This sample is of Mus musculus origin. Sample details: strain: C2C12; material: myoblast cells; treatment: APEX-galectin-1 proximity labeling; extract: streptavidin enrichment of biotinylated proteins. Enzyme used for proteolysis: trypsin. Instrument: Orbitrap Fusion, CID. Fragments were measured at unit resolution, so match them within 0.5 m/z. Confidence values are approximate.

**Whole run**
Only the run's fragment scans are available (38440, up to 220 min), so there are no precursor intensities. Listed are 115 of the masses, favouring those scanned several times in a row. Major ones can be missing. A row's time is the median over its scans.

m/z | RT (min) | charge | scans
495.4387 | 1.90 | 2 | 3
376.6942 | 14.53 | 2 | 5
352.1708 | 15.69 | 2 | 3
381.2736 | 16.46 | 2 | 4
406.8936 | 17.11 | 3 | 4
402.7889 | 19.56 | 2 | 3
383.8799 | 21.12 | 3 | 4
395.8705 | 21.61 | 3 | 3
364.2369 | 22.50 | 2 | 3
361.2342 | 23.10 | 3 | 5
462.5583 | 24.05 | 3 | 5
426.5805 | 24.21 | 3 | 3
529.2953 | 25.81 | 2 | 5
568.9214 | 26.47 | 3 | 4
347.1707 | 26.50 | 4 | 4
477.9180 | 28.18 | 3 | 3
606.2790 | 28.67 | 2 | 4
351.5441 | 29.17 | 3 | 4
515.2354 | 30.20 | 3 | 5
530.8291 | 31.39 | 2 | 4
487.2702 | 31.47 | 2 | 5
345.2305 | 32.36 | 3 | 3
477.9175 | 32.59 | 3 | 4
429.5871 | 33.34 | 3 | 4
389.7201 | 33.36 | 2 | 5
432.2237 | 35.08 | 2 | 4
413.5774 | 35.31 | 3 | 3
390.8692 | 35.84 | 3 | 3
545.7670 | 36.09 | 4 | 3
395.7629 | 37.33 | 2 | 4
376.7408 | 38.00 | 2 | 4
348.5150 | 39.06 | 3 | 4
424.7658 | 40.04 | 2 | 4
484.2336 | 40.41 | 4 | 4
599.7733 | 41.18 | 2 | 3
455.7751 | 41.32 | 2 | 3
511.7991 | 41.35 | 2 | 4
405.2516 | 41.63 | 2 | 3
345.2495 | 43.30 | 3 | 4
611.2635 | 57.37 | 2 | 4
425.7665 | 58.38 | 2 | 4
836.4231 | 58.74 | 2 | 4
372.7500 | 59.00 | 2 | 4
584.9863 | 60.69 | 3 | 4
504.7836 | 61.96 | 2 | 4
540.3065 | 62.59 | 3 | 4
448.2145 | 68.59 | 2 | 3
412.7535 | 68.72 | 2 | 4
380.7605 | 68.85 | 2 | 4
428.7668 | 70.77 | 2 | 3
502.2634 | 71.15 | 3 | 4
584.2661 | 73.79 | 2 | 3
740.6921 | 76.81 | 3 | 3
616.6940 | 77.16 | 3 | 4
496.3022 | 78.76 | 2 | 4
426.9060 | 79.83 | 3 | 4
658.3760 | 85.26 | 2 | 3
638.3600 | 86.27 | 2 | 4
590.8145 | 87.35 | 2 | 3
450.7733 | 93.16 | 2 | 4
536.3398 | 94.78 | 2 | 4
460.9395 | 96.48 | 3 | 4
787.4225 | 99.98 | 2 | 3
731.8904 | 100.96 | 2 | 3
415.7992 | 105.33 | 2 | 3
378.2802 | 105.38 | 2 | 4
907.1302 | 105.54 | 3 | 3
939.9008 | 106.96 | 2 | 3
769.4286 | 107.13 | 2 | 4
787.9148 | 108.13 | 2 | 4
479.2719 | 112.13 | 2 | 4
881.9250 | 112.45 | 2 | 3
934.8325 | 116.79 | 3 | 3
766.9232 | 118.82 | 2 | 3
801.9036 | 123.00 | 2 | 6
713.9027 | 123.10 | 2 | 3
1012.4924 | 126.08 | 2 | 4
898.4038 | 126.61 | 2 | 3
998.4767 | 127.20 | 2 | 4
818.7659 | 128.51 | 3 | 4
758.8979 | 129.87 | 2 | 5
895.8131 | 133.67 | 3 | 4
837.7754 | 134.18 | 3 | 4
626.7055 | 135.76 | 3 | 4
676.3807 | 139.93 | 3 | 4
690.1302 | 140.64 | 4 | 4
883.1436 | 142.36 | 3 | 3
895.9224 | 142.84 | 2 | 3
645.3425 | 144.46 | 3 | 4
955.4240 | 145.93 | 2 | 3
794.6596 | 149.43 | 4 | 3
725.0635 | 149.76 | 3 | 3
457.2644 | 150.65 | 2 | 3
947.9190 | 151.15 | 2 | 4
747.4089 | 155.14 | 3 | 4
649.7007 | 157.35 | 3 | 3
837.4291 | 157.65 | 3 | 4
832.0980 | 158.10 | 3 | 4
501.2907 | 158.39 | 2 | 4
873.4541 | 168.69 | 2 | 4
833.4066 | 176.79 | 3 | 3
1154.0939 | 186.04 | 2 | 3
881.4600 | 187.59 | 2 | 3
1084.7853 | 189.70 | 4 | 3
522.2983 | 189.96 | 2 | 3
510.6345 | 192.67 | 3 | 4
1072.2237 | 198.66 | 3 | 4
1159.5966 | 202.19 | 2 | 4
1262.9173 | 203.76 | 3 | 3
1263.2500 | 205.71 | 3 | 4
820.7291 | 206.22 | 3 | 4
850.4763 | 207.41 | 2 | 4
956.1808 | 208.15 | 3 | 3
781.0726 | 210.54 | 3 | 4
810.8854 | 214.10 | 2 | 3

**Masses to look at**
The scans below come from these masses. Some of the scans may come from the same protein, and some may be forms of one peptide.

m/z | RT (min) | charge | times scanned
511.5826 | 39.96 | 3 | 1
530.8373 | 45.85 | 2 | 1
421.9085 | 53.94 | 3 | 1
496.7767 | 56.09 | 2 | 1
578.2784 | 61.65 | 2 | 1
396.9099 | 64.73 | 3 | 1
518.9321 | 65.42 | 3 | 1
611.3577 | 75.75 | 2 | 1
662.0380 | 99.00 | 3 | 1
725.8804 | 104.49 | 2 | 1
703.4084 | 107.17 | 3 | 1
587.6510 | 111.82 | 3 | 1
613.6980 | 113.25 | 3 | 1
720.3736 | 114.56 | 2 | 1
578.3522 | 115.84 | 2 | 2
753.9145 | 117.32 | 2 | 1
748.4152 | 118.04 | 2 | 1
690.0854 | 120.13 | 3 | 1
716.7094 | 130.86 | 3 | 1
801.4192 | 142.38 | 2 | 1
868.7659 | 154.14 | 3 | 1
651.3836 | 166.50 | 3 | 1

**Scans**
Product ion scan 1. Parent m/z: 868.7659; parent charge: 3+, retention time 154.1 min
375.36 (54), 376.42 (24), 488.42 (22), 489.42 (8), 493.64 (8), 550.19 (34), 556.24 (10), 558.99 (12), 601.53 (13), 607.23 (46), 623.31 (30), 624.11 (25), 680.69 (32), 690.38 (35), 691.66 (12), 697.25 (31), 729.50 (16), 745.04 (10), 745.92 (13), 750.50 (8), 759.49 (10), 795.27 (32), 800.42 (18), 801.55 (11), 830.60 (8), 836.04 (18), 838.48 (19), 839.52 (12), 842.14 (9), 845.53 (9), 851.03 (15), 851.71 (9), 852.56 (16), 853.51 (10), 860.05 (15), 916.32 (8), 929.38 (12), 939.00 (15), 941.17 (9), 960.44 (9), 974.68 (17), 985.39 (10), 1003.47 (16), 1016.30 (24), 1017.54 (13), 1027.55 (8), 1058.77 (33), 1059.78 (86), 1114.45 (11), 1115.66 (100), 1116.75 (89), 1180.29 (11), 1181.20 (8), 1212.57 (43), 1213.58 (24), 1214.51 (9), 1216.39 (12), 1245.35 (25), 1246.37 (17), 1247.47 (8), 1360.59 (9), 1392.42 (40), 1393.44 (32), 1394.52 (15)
Possible identities: {"[TMT6plex]-DNC[Carbamidomethyl]APESIEFPVSEAQILEAR": "almost certain, 99%"}
Peak annotations:
mz,ion
1115.66,y10 or b18²⁺
375.36,y3
607.23,y11²⁺
1212.57,y11
1392.42,b10
690.38,b4
1058.77,b17²⁺
680.69,y12²⁺
1393.44,b10+i
795.27,b12²⁺
697.25,b10²⁺
1016.30,y9
1213.58,y11+i
488.42,y4
838.48,b13²⁺
800.42,y7
729.50,y6
1003.47,b7
601.53,y5
929.38,y8
1180.29,b19²⁺
985.39,b7-H2O
745.04,y13²⁺
916.32,b6
489.42,y4+i

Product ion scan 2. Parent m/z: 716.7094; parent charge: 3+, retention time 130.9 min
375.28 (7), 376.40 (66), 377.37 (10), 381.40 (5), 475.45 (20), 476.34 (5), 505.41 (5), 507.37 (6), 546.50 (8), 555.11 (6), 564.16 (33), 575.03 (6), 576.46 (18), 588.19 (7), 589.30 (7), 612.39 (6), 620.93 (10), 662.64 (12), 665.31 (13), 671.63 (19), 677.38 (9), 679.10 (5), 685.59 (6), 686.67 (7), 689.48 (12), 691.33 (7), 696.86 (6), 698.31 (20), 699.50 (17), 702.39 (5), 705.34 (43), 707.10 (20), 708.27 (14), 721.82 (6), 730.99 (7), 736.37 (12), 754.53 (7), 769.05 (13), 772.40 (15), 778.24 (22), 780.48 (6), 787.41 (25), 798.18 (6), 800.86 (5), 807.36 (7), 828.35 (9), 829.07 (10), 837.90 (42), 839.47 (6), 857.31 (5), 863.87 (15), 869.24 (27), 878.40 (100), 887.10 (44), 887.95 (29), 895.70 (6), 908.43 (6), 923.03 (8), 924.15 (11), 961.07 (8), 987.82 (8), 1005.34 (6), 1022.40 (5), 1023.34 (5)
Possible identities: {"K[TMT6plex]DDPLTNLNTAFDVAER": "highly likely, 95%"}
Peak annotations:
mz,ion
878.40,b14-H2O²⁺
887.10,y16-H2O²⁺ or b14²⁺
837.90,b13²⁺
564.16,b8²⁺
707.10,b11²⁺
671.63,b10²⁺
736.37,y6
829.07,b13-H2O²⁺
620.93,b9²⁺
923.03,b15²⁺
375.28,y3
589.30,y5
807.36,y7
588.19,b3
908.43,y8
1022.40,y9

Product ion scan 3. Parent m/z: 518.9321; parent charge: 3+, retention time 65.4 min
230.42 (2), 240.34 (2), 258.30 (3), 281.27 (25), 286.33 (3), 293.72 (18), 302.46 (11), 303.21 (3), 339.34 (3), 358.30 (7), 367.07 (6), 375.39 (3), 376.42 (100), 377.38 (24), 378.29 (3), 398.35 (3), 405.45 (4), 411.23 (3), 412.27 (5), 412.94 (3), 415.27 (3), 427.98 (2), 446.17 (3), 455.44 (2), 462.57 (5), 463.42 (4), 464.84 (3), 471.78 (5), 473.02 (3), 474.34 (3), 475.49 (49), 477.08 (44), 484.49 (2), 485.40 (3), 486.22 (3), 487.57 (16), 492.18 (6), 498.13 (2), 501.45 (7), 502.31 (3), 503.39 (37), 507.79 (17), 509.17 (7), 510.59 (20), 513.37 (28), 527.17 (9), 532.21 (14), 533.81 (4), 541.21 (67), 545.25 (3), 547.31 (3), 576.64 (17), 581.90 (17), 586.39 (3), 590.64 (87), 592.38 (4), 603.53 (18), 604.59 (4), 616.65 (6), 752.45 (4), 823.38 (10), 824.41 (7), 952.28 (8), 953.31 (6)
Possible identities: {"YC[Carbamidomethyl]RDDIEQVK[TMT6plex]": "highly likely, 95%"}
Peak annotations:
mz,ion
376.42,y1
590.64,b9²⁺
541.21,b8²⁺
475.49,y2
477.08,b7²⁺
513.37,p-H2O³⁺
377.38,y1+i
603.53,y3
302.46,y3²⁺
823.38,b6
412.27,b6²⁺
604.59,y3+i

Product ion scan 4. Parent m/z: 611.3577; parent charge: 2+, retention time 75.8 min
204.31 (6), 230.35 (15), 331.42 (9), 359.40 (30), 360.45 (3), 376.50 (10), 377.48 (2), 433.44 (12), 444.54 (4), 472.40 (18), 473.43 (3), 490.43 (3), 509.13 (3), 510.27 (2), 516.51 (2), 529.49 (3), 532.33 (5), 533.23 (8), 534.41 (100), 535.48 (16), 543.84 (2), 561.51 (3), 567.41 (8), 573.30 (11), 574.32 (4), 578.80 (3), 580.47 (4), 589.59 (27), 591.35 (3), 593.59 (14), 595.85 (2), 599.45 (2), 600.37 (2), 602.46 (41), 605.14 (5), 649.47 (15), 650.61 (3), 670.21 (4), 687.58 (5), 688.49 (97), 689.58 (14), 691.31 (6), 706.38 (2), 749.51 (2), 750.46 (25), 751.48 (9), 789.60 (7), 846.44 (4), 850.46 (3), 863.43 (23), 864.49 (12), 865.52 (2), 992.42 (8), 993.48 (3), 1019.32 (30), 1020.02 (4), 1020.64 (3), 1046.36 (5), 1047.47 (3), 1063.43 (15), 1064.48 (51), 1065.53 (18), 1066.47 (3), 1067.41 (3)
Possible identities: {"[TMT6plex]-ELTDTGK[TMT6plex]": "almost certain, 99%"}
Peak annotations:
mz,ion
534.41,y3
688.49,b4
602.46,p-H2O²⁺
359.40,b1
750.46,y5
863.43,y6
472.40,b2
535.48,y3+i
649.47,y4
689.58,b4+i
433.44,y2
864.49,y6+i
573.30,b3
376.50,y1
751.48,y5+i
331.42,a1
789.60,b5
444.54,a2
574.32,b3+i
473.43,b2+i
360.45,b1+i
650.61,y4+i
377.48,y1+i
516.51,y3-H2O

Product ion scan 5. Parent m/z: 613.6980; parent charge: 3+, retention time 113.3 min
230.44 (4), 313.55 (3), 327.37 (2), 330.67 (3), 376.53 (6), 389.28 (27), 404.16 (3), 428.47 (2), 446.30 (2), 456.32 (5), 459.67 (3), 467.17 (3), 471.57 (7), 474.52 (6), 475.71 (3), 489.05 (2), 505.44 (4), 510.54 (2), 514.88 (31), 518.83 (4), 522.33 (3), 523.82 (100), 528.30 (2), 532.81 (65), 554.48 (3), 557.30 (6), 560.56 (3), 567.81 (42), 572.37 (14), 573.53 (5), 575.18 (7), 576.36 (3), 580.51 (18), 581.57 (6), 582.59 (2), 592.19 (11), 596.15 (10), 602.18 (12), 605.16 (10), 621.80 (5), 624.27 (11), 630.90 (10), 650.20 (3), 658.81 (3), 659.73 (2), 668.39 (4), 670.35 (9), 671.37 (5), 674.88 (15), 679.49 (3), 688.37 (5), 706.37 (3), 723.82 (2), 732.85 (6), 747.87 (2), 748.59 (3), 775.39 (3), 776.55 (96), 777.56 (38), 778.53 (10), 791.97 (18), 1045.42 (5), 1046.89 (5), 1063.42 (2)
Possible identities: {"EQSFTIK[TMT6plex]PVGFK[TMT6plex]": "almost certain, 99%"}
Peak annotations:
mz,ion
776.55,y5
567.81,y6²⁺
777.56,y5+i
580.51,y3
791.97,y10²⁺
674.88,y8²⁺
624.27,y7²⁺
376.53,y1
581.57,y3+i
706.37,b6
679.49,y4
327.37,b3-H2O

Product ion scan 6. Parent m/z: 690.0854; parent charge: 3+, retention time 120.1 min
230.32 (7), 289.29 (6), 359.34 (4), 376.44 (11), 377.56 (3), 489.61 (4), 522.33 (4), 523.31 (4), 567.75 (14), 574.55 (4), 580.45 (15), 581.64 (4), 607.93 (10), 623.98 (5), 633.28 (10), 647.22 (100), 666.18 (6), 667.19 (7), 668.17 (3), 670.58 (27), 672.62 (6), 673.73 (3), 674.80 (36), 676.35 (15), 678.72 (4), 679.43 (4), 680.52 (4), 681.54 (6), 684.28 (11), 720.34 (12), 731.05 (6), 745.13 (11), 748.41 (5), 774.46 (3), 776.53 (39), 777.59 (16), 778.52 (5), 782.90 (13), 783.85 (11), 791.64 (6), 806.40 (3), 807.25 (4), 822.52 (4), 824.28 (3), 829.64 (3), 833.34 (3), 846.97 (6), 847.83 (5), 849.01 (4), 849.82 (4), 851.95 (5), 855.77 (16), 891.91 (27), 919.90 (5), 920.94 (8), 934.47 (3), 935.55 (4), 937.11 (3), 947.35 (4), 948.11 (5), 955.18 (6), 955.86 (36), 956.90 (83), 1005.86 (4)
Against scan 5, this peptide measures about 229.16 Da heavier. Shared peaks include that scan's y1, y3, y4, y5, y6²⁺, y7²⁺, y8²⁺ and y10²⁺. Moved by the same mass: scan 5's b6 to 935.55.
Possible identities: {"[TMT6plex]-EQSFTIK[TMT6plex]PVGFK[TMT6plex]": "almost certain, 99%"}
Peak annotations:
mz,ion
647.22,b7²⁺
776.53,y5
674.80,y8²⁺
855.77,y11²⁺
777.59,y5+i
580.45,y3
567.75,y6²⁺
782.90,y10-H2O²⁺ or y10-NH3²⁺
745.13,b9²⁺
376.44,y1
684.28,p-H2O³⁺
791.64,y10²⁺
623.98,y7²⁺
581.64,y3+i
679.43,y4
574.55,b3
935.55,b6
822.52,b5
377.56,y1+i

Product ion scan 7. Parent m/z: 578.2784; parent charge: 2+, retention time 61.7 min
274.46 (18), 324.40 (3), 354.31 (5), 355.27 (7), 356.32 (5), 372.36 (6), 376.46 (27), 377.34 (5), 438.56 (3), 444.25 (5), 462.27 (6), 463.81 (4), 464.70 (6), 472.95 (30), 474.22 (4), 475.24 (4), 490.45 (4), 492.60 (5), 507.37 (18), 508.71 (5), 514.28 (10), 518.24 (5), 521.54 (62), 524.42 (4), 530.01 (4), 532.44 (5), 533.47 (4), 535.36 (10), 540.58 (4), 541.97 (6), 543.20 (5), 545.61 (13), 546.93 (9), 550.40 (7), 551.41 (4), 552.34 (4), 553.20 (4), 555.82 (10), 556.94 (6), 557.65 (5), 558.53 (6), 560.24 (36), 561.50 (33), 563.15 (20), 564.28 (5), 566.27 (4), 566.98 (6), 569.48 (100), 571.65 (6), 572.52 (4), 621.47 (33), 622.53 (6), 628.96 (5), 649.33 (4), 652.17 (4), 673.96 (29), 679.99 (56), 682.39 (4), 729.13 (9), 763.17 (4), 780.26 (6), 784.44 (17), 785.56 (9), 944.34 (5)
Possible identities: {"NPC[Carbamidomethyl]YNMK[TMT6plex]": "almost certain, 99%"}
Peak annotations:
mz,ion
569.48,p-H2O²⁺
521.54,y6²⁺
621.47,y3
472.95,y5²⁺
376.46,y1
507.37,y2
784.44,y4
535.36,b4
785.56,y4+i
355.27,b3-NH3
622.53,y3+i
780.26,b6
372.36,b3
518.24,b4-NH3
354.31,b3-H2O
377.34,y1+i
490.45,y2-NH3
649.33,b5

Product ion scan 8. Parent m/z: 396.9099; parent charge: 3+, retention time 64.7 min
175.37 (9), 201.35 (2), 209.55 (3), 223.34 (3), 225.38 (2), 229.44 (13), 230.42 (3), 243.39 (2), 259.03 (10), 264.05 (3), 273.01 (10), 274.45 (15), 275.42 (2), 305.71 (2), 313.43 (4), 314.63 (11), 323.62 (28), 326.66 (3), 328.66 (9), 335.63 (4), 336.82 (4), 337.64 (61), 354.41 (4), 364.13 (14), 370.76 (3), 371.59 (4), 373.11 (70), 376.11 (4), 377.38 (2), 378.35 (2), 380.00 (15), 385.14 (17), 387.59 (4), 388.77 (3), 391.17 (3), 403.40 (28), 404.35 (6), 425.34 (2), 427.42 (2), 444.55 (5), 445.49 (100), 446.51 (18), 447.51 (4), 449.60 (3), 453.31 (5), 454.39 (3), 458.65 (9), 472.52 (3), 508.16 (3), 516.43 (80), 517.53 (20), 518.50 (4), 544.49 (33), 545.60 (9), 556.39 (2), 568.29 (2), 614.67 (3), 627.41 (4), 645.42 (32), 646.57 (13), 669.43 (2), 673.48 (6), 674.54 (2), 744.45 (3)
Possible identities: {"SK[TMT6plex]VELEVR": "almost certain, 98%"}
Peak annotations:
mz,ion
445.49,b2
516.43,y4 or a3
373.11,y6²⁺
337.64,b4²⁺
544.49,b3
645.42,y5
323.62,y5²⁺
403.40,y3
446.51,b2+i
274.45,y2
646.57,y5+i
273.01,b3²⁺
259.03,y4²⁺
175.37,y1
545.60,b3+i
458.65,b6²⁺
404.35,y3+i
673.48,b4
744.45,y6
674.54,b4+i

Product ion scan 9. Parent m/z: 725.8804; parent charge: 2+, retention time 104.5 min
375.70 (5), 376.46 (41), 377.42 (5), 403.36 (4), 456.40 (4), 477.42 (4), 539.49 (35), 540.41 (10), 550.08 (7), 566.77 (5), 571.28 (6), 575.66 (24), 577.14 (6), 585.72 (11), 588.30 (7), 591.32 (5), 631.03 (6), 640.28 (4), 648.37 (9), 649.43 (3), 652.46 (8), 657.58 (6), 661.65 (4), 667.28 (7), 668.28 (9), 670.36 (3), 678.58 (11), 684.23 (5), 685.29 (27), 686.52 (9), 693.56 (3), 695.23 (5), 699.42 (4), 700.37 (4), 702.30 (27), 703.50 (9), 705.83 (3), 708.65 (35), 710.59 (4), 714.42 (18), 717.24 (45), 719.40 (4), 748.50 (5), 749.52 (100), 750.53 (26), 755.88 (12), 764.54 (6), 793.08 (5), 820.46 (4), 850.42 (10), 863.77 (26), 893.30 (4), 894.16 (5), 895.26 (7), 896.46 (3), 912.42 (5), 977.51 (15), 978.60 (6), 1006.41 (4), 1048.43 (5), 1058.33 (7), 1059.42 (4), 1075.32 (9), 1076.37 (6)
Possible identities: {"WDTANNPLYK[TMT6plex]": "almost certain, 99%"}
Peak annotations:
mz,ion
749.52,y4
717.24,p-H2O²⁺
376.46,y1
539.49,y2
685.29,b6-NH3
702.30,b6
863.77,y5
750.53,y4+i
575.66,y8²⁺
977.51,y6
540.41,y2+i
1075.32,b9
703.50,b6+i
652.46,y3
588.30,b5
1076.37,b9+i
571.28,b5-NH3
978.60,y6+i
377.42,y1+i
912.42,b8
684.23,b6-H2O
403.36,b3

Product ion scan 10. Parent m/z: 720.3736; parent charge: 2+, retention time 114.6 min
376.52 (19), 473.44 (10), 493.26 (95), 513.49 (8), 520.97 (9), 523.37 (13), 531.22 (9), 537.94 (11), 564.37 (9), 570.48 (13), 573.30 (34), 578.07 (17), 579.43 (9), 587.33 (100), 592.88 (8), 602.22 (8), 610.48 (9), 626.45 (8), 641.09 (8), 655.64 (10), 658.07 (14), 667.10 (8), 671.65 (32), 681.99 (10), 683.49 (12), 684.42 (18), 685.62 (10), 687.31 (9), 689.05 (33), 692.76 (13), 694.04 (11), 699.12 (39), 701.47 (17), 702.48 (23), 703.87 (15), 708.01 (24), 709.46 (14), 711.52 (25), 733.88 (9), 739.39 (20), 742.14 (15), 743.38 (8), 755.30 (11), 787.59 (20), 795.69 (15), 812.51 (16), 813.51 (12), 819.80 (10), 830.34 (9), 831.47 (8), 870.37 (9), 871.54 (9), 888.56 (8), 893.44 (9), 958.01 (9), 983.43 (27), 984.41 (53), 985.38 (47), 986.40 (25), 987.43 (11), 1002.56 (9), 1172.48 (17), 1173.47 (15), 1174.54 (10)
Possible identities: {"MNLENVESFK[TMT6plex]": "more likely than not, 75%"}
Peak annotations:
mz,ion
711.52,p-H2O²⁺
739.39,y4
376.52,y1
684.42,b6-NH3
701.47,b6
812.51,b7-H2O
523.37,y2
683.49,b6-H2O
610.48,y3
830.34,b7
602.22,b5

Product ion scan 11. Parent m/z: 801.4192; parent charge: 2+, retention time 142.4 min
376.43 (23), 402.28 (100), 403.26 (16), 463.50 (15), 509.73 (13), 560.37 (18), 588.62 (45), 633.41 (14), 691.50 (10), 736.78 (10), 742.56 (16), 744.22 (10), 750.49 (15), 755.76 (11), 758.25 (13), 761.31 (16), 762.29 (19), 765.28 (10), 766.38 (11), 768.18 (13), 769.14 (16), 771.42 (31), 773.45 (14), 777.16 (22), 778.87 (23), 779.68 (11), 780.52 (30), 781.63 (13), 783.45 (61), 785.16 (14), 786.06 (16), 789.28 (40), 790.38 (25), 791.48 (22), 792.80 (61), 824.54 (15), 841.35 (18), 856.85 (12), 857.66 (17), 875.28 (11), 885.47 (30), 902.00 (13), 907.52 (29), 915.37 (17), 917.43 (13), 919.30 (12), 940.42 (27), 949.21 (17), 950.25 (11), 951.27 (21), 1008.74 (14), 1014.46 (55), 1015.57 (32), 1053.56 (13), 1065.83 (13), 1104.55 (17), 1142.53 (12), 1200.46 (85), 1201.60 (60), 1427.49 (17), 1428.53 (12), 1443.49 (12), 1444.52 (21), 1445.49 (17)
Possible identities: {"[TMT6plex]-GDWPGVVLNMER": "almost certain, 99%"}
Peak annotations:
mz,ion
402.28,b2
1200.46,y10
792.80,p-H2O²⁺
1201.60,y10+i
1014.46,y9
1015.57,y9+i
940.42,b7
841.35,b6
560.37,a3
1427.49,b11
761.31,y6
403.26,b2+i
1053.56,b8
917.43,y8
1428.53,b11+i

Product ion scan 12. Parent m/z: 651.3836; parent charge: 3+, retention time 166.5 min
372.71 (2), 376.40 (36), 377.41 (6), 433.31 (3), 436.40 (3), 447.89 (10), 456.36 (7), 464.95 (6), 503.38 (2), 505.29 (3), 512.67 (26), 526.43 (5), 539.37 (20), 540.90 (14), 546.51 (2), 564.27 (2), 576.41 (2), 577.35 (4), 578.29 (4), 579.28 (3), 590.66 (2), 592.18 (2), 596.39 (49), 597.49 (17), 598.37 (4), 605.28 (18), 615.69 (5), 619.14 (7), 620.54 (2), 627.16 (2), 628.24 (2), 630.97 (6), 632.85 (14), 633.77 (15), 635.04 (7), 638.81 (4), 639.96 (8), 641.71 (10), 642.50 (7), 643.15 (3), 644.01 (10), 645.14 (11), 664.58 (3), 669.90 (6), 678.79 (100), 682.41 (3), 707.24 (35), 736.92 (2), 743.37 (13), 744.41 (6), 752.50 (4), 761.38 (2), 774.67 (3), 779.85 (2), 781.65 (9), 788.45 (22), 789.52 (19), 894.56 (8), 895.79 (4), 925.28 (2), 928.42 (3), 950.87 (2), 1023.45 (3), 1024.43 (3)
Possible identities: {"[TMT6plex]-LLPEVLEGQFGYK[TMT6plex] isolated at M+1": "almost certain, 99%"}
Peak annotations:
mz,ion
678.79,b10²⁺
596.39,y3
376.40,y1
707.24,b11²⁺
512.67,b7²⁺
788.45,b12²⁺
539.37,y2
605.28,b9²⁺
597.49,y3+i
540.90,b8²⁺
743.37,y4
645.14,p-H2O³⁺
447.89,b6²⁺
781.65,b5
894.56,b6
456.36,b2
744.41,y4+i
377.41,y1+i
464.95,y6²⁺
928.42,y6
682.41,b4

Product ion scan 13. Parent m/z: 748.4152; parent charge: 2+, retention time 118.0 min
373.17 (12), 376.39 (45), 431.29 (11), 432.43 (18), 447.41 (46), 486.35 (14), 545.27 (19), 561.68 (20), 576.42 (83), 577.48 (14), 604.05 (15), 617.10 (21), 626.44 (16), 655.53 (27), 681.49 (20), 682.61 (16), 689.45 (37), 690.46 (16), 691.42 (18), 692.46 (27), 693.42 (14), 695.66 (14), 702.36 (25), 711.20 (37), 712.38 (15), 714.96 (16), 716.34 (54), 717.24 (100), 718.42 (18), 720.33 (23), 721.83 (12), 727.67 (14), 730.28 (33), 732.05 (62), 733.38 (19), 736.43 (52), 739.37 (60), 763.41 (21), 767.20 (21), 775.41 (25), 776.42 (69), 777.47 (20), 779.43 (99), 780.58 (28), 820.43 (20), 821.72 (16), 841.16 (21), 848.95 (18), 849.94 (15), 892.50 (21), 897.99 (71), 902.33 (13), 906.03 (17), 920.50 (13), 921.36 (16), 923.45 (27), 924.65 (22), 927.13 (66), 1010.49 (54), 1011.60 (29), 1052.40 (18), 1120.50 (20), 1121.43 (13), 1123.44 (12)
Possible identities: {"IGDTVSFSIEAK[TMT6plex]": "almost certain, 99%"}
Peak annotations:
mz,ion
576.42,y3
776.42,y5
739.37,p-H2O²⁺
1010.49,y7
447.41,y2
376.39,y1
689.45,y4
1011.60,y7+i
923.45,y6
702.36,b7-H2O
720.33,b7
777.47,y5+i
1120.50,b11
690.46,y4+i
486.35,b5
577.48,y3+i
920.50,b9
1121.43,b11+i

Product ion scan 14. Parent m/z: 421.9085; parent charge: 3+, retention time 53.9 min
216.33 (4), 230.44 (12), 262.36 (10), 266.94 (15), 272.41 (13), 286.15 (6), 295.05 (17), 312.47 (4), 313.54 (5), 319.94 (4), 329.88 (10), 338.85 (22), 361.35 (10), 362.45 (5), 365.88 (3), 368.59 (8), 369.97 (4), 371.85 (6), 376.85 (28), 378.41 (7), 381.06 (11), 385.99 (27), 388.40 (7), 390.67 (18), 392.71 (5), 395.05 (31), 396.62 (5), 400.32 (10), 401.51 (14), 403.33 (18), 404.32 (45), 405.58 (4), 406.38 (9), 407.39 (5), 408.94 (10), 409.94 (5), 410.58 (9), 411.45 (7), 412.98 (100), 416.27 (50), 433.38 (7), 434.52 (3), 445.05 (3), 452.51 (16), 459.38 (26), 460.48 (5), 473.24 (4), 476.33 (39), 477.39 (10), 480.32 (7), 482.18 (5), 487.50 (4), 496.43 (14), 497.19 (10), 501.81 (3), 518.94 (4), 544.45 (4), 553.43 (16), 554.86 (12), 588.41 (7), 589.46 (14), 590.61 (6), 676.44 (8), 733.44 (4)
Possible identities: {"TK[TMT6plex]ESLDVSR": "highly likely, 95%"}
Peak annotations:
mz,ion
416.27,p-H2O³⁺
476.33,y4
395.05,b5²⁺
385.99,b5-H2O²⁺
459.38,b2
403.33,y7²⁺
295.05,b3²⁺ or y5²⁺
452.51,b6²⁺
589.46,y5
230.44,b2²⁺ or y4-NH3²⁺
262.36,y2
477.39,y4+i
361.35,y3
676.44,y6
588.41,b3
590.61,y5+i
460.48,b2+i

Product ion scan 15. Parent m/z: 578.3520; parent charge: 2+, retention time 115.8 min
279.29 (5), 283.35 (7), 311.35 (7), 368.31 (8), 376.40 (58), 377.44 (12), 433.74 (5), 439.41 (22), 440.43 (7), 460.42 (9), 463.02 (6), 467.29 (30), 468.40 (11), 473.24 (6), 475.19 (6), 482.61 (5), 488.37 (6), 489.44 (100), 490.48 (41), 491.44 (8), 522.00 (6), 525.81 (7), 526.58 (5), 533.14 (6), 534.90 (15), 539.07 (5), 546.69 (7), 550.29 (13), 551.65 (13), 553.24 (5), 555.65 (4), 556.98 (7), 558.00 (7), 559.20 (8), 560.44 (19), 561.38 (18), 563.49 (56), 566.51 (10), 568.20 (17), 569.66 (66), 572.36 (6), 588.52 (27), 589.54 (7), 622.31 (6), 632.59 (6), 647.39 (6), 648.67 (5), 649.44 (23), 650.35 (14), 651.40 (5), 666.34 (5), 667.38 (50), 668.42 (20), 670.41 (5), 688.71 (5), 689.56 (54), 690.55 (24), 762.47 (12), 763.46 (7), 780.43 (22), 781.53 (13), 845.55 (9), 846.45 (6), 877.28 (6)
Possible identities: {"FYGVTVLK[TMT6plex]": "almost certain, 99%"}
Peak annotations:
mz,ion
489.44,y2
569.66,p-H2O²⁺
376.40,y1
689.56,y4
667.38,b6
490.48,y2+i
467.29,b4
588.52,y3
690.55,y4+i
649.44,b6-H2O
780.43,b7
668.42,b6+i
568.20,b5
550.29,b5-H2O
781.53,b7+i
377.44,y1+i
762.47,b7-H2O
468.40,b4+i
845.55,y6
368.31,b3
589.54,y3+i
763.46,b7-H2O+i
311.35,b2
846.45,y6+i

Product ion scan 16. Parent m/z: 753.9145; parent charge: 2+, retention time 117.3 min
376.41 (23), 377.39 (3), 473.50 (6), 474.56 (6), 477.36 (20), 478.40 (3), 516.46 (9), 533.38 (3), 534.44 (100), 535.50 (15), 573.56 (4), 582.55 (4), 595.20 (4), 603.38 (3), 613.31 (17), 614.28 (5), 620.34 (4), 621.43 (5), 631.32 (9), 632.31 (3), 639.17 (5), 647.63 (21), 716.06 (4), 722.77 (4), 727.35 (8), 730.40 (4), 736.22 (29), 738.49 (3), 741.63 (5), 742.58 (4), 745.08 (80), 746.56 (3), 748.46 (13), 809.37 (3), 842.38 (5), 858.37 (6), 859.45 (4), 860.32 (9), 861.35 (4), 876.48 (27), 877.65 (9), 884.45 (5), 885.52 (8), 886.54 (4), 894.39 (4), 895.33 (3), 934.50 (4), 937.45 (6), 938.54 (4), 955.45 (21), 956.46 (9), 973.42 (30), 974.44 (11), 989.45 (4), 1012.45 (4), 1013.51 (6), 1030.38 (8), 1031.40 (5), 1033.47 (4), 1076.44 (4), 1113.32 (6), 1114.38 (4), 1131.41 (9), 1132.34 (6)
Possible identities: {"DDLSSIQTLGTK[TMT6plex]": "almost certain, 99%"}
Peak annotations:
mz,ion
534.44,y3
745.08,p-H2O²⁺
973.42,b9
876.48,y6
376.41,y1
955.45,b9-H2O
647.63,y4
477.36,y2
613.31,b6-H2O
535.50,y3+i
748.46,y5
974.44,b9+i
1131.41,b11
860.32,b8
631.32,b6
877.65,y6+i
516.46,y3-H2O
1030.38,b10
1013.51,b10-NH3
1132.34,b11+i
842.38,b8-H2O
1031.40,b10+i
614.28,b6-H2O+i
1012.45,b10-H2O
861.35,b8+i
730.40,y5-H2O
989.45,y7
478.40,y2+i
377.39,y1+i
632.31,b6+i

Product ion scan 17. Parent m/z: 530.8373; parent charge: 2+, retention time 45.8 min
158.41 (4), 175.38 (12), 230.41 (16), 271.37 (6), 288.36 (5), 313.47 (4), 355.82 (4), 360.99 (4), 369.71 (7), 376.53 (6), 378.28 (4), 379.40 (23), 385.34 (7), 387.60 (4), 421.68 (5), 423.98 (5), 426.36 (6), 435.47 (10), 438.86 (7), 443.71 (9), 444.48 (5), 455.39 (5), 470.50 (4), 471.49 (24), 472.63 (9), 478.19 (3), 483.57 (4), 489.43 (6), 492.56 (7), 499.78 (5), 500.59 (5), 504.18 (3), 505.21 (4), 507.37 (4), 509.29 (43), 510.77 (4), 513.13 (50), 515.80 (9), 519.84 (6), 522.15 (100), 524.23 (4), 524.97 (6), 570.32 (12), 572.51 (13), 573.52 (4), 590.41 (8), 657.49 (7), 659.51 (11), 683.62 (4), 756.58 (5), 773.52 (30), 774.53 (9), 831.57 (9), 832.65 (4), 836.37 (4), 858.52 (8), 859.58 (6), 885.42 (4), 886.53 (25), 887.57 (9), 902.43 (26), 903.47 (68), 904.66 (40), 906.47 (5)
Possible identities: {"K[TMT6plex]LTSNLR": "less likely, 25%"}
Peak annotations:
mz,ion
522.15,p-H2O²⁺
773.52,b5
886.53,b6
471.49,b2
572.51,b3
175.38,y1
659.51,b4
774.53,b5+i
472.63,b2+i
887.57,b6+i
590.41,y5
385.34,y3-NH3
489.43,y4
288.36,y2
756.58,b5-NH3
573.52,b3+i

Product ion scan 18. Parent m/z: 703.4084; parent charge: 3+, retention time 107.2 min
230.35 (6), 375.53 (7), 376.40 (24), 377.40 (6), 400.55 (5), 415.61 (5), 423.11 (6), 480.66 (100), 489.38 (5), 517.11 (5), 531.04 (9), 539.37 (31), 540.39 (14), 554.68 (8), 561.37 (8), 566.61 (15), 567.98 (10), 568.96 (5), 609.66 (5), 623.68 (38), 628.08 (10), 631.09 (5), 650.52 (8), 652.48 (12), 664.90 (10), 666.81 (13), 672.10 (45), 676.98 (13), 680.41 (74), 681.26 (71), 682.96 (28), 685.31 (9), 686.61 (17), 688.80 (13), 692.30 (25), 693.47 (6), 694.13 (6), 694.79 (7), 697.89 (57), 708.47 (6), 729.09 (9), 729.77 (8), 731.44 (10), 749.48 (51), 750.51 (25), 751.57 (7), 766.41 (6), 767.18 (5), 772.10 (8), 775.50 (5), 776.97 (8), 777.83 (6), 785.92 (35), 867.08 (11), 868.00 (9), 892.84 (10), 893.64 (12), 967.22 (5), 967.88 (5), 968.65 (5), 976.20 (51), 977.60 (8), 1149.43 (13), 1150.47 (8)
Against scan 9, this peptide measures about 657.46 Da heavier. Shared peaks include that scan's y1, y2, y3, y4 and y6.
Possible identities: {"[TMT6plex]-AK[TMT6plex]WDTANNPLYK[TMT6plex]": "almost certain, 99%"}
Peak annotations:
mz,ion
480.66,b4²⁺
680.41,b8²⁺
749.48,y4
623.68,b7²⁺
785.92,b10²⁺
539.37,y2
750.51,y4+i
376.40,y1
566.61,b6²⁺
540.39,y2+i
652.48,y3
867.08,b11²⁺
731.44,y4-H2O
531.04,b5²⁺
729.09,b9²⁺
977.60,y6
377.40,y1+i
489.38,y6²⁺

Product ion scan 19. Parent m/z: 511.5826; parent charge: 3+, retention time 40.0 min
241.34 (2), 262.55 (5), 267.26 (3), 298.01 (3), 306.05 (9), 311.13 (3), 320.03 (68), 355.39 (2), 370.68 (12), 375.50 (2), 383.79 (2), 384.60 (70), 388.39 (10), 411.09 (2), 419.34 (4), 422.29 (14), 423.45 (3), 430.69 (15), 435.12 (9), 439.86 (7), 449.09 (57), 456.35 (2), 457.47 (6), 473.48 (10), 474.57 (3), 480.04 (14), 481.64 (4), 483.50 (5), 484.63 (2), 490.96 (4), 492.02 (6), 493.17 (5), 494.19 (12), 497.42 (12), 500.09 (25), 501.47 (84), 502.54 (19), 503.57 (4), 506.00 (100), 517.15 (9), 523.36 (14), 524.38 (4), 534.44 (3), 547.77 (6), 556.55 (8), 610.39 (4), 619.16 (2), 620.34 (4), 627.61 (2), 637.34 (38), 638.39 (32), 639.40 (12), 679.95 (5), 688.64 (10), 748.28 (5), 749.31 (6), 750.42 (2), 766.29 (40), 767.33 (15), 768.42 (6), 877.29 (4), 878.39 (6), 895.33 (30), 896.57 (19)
Possible identities: {"[TMT6plex]-GTLHEENTC[Carbamidomethyl]SR": "almost certain, 99%"}
Peak annotations:
mz,ion
501.47,b3
384.60,b5²⁺
320.03,b4²⁺
449.09,b6²⁺
766.29,y6
637.34,y5
895.33,y7
502.54,b3+i
767.33,y6+i
523.36,y4
422.29,y3
388.39,b2
473.48,a3
517.15,y8²⁺
556.55,b8²⁺
679.95,b10²⁺
524.38,y4+i
423.45,y3+i
383.79,y6²⁺

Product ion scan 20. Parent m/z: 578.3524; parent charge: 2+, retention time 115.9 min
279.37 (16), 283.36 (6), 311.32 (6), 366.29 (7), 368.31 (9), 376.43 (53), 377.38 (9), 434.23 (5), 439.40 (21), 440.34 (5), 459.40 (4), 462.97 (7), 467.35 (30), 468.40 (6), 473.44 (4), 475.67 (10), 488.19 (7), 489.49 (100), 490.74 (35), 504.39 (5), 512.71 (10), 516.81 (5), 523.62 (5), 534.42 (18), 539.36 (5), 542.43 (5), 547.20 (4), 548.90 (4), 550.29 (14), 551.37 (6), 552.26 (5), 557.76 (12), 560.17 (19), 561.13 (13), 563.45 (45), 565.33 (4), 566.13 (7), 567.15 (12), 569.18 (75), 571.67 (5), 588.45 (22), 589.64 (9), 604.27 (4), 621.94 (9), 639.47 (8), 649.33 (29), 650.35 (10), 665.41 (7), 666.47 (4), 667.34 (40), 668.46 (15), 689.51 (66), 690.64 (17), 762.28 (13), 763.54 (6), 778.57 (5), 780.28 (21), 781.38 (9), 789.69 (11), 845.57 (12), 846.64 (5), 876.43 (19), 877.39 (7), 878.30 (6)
The same precursor as scan 15 and at about the same time. The peaks in common include scan 15's b4, b6, b7, y1, y2, y3, y4 and y6.
Possible identities: {"FYGVTVLK[TMT6plex]": "almost certain, 99%"}
Peak annotations:
mz,ion
489.49,y2
569.18,p-H2O²⁺
689.51,y4
376.43,y1
667.34,b6
467.35,b4
649.33,b6-H2O
588.45,y3
780.28,b7
690.64,y4+i
668.46,b6+i
550.29,b5-H2O
845.57,y6
650.35,b6-H2O+i
377.38,y1+i
368.31,b3
781.38,b7+i
589.64,y3+i
468.40,b4+i
311.32,b2
551.37,b5-H2O+i
846.64,y6+i

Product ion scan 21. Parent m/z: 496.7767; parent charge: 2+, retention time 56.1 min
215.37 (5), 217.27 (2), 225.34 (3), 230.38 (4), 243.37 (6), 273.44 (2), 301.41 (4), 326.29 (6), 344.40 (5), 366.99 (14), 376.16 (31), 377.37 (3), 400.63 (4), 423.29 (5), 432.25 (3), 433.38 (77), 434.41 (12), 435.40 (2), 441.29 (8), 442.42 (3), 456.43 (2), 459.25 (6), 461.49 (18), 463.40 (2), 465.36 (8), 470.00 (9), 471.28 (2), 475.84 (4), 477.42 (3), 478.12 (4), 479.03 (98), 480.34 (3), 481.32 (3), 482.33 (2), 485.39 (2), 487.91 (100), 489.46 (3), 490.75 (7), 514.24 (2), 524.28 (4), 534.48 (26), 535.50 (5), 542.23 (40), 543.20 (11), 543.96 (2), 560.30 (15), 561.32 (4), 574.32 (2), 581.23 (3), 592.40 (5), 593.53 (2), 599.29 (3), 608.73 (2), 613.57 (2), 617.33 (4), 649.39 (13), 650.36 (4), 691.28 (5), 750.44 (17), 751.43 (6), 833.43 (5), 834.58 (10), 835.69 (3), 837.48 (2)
Relative to scan 4, this peptide measures about 229.16 Da lighter. Recurring here: scan 4's y2, y3, y4 and y5. Moved by the same mass: scan 4's b4 to 459.25, b5 to 560.30.
Possible identities: {"ELTDTGK[TMT6plex]": "almost certain, 99%"}
Peak annotations:
mz,ion
487.91,p-H2O²⁺
433.38,y2
542.23,b5-H2O
376.16,y1 or y5²⁺
534.48,y3
750.44,y5
560.30,b5
366.99,y5-H2O²⁺
649.39,y4
434.41,y2+i
543.20,b5-H2O+i
441.29,b4-H2O
326.29,b3-H2O
751.43,y5+i
459.25,b4
535.50,y3+i
650.36,y4+i
617.33,b6
561.32,b5+i
599.29,b6-H2O
442.42,b4-H2O+i

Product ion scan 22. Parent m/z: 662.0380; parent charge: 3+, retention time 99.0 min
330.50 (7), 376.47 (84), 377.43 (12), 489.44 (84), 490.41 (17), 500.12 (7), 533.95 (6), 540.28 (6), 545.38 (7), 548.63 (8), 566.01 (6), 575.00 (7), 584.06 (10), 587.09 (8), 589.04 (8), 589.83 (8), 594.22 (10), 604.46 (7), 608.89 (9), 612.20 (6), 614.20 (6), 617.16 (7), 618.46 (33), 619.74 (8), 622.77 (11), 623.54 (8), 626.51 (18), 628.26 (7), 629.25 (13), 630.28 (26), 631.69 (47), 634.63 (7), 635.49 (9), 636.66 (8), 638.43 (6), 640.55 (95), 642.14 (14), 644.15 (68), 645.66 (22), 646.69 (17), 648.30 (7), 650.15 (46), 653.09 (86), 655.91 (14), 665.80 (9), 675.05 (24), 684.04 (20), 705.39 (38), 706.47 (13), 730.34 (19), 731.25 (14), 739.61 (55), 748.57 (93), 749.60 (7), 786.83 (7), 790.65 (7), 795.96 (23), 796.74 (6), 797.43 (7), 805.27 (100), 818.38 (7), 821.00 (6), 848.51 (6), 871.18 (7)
Possible identities: {"QK[TMT6plex]DYETATLSEIK[TMT6plex]": "highly likely, 95%"}
Peak annotations:
mz,ion
805.27,b12²⁺
640.55,b9²⁺
748.57,b11²⁺
489.44,y2
376.47,y1
739.61,b11-H2O²⁺
705.39,y4
618.46,y3
675.05,b10-H2O²⁺
795.96,b12-H2O²⁺
490.41,y2+i
706.47,y4+i
377.43,y1+i
584.06,b8²⁺
619.74,y12³⁺

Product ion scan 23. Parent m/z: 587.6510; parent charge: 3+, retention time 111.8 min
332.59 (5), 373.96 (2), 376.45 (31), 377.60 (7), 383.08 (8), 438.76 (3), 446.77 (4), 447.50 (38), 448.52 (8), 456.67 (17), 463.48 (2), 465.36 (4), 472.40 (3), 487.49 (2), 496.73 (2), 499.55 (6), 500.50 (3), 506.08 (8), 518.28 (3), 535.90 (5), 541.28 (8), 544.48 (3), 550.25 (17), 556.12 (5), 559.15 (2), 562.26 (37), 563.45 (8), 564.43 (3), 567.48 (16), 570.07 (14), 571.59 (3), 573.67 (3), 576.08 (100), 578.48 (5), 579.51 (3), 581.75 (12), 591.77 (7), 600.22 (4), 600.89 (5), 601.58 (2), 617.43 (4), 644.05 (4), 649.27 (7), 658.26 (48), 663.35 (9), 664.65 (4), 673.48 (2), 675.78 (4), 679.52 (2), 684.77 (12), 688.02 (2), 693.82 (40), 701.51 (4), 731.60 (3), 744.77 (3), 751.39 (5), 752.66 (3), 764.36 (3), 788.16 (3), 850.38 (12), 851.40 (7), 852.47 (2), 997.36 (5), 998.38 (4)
Possible identities: {"NDASHLLVFTTDAK[TMT6plex]": "almost certain, 98%"}
Peak annotations:
mz,ion
658.26,b12²⁺
693.82,b13²⁺
562.26,y3
376.45,b7²⁺
456.67,y6²⁺
550.25,b10²⁺
850.38,b8
581.75,p-H2O³⁺
684.77,b13-NH3²⁺ or b13-H2O²⁺
663.35,y4
383.08,y5²⁺
563.45,y3+i
851.40,b8+i
751.39,b7
764.36,y5

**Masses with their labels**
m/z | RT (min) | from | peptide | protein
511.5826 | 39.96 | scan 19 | [TMT6plex]-GTLHEENTC[Carbamidomethyl]SR | Itgb3
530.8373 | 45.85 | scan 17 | K[TMT6plex]LTSNLR (only a guess) | Itgb3 (or a close relative), if the peptide is right
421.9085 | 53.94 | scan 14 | TK[TMT6plex]ESLDVSR | P3h1
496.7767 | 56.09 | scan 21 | ELTDTGK[TMT6plex] | Itgb3
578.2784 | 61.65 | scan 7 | NPC[Carbamidomethyl]YNMK[TMT6plex] | Itgb3
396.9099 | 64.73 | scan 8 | SK[TMT6plex]VELEVR | Itgb3
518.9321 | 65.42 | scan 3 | YC[Carbamidomethyl]RDDIEQVK[TMT6plex] | Itgb3
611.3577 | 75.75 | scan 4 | [TMT6plex]-ELTDTGK[TMT6plex] | Itgb3
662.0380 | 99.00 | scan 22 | QK[TMT6plex]DYETATLSEIK[TMT6plex] | Actn1
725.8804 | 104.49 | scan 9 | WDTANNPLYK[TMT6plex] | Itgb3
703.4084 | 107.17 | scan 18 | [TMT6plex]-AK[TMT6plex]WDTANNPLYK[TMT6plex] | Itgb3
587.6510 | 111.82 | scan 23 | NDASHLLVFTTDAK[TMT6plex] | Itgb3
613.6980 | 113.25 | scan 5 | EQSFTIK[TMT6plex]PVGFK[TMT6plex] | Itgb3
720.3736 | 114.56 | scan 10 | MNLENVESFK[TMT6plex] (uncertain) | Tgfbr2, if the peptide is right
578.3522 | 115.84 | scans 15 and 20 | FYGVTVLK[TMT6plex] | P3h1
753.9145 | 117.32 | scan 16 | DDLSSIQTLGTK[TMT6plex] | Itgb3
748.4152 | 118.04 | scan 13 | IGDTVSFSIEAK[TMT6plex] | Itgb3
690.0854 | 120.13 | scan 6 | [TMT6plex]-EQSFTIK[TMT6plex]PVGFK[TMT6plex] | Itgb3
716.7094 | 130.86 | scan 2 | K[TMT6plex]DDPLTNLNTAFDVAER | Actn1
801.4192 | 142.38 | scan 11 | [TMT6plex]-GDWPGVVLNMER | P3h1
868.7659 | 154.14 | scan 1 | [TMT6plex]-DNC[Carbamidomethyl]APESIEFPVSEAQILEAR | Itgb3
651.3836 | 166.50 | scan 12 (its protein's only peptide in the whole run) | [TMT6plex]-LLPEVLEGQFGYK[TMT6plex] isolated at M+1 | Il1r1 (rests on one peptide)

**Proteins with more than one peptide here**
- Scans 1, 3, 4, 5, 6, 7, 8, 9, 13, 16, 18, 19, 21 and 23: 12 peptides of Integrin beta-3 (Itgb3, O54890). These scans cover residues 72-92, 151-162, 200-206, 265-278, 378-385, 416-427, 436-447, 648-675 and 762-773 of its 787 residues. Scan 17 may belong here too.
- Scans 2 and 22: 2 peptides of Alpha-actinin-1 (Actn1, Q7TPR4). These scans cover residues 198-214 and 419-431 of its 892 residues.
- Scans 11, 14, 15 and 20: 3 peptides of Prolyl 3-hydroxylase 1 (P3h1, Q3V1T4). These scans cover residues 50-61, 439-447 and 516-523 of its 739 residues.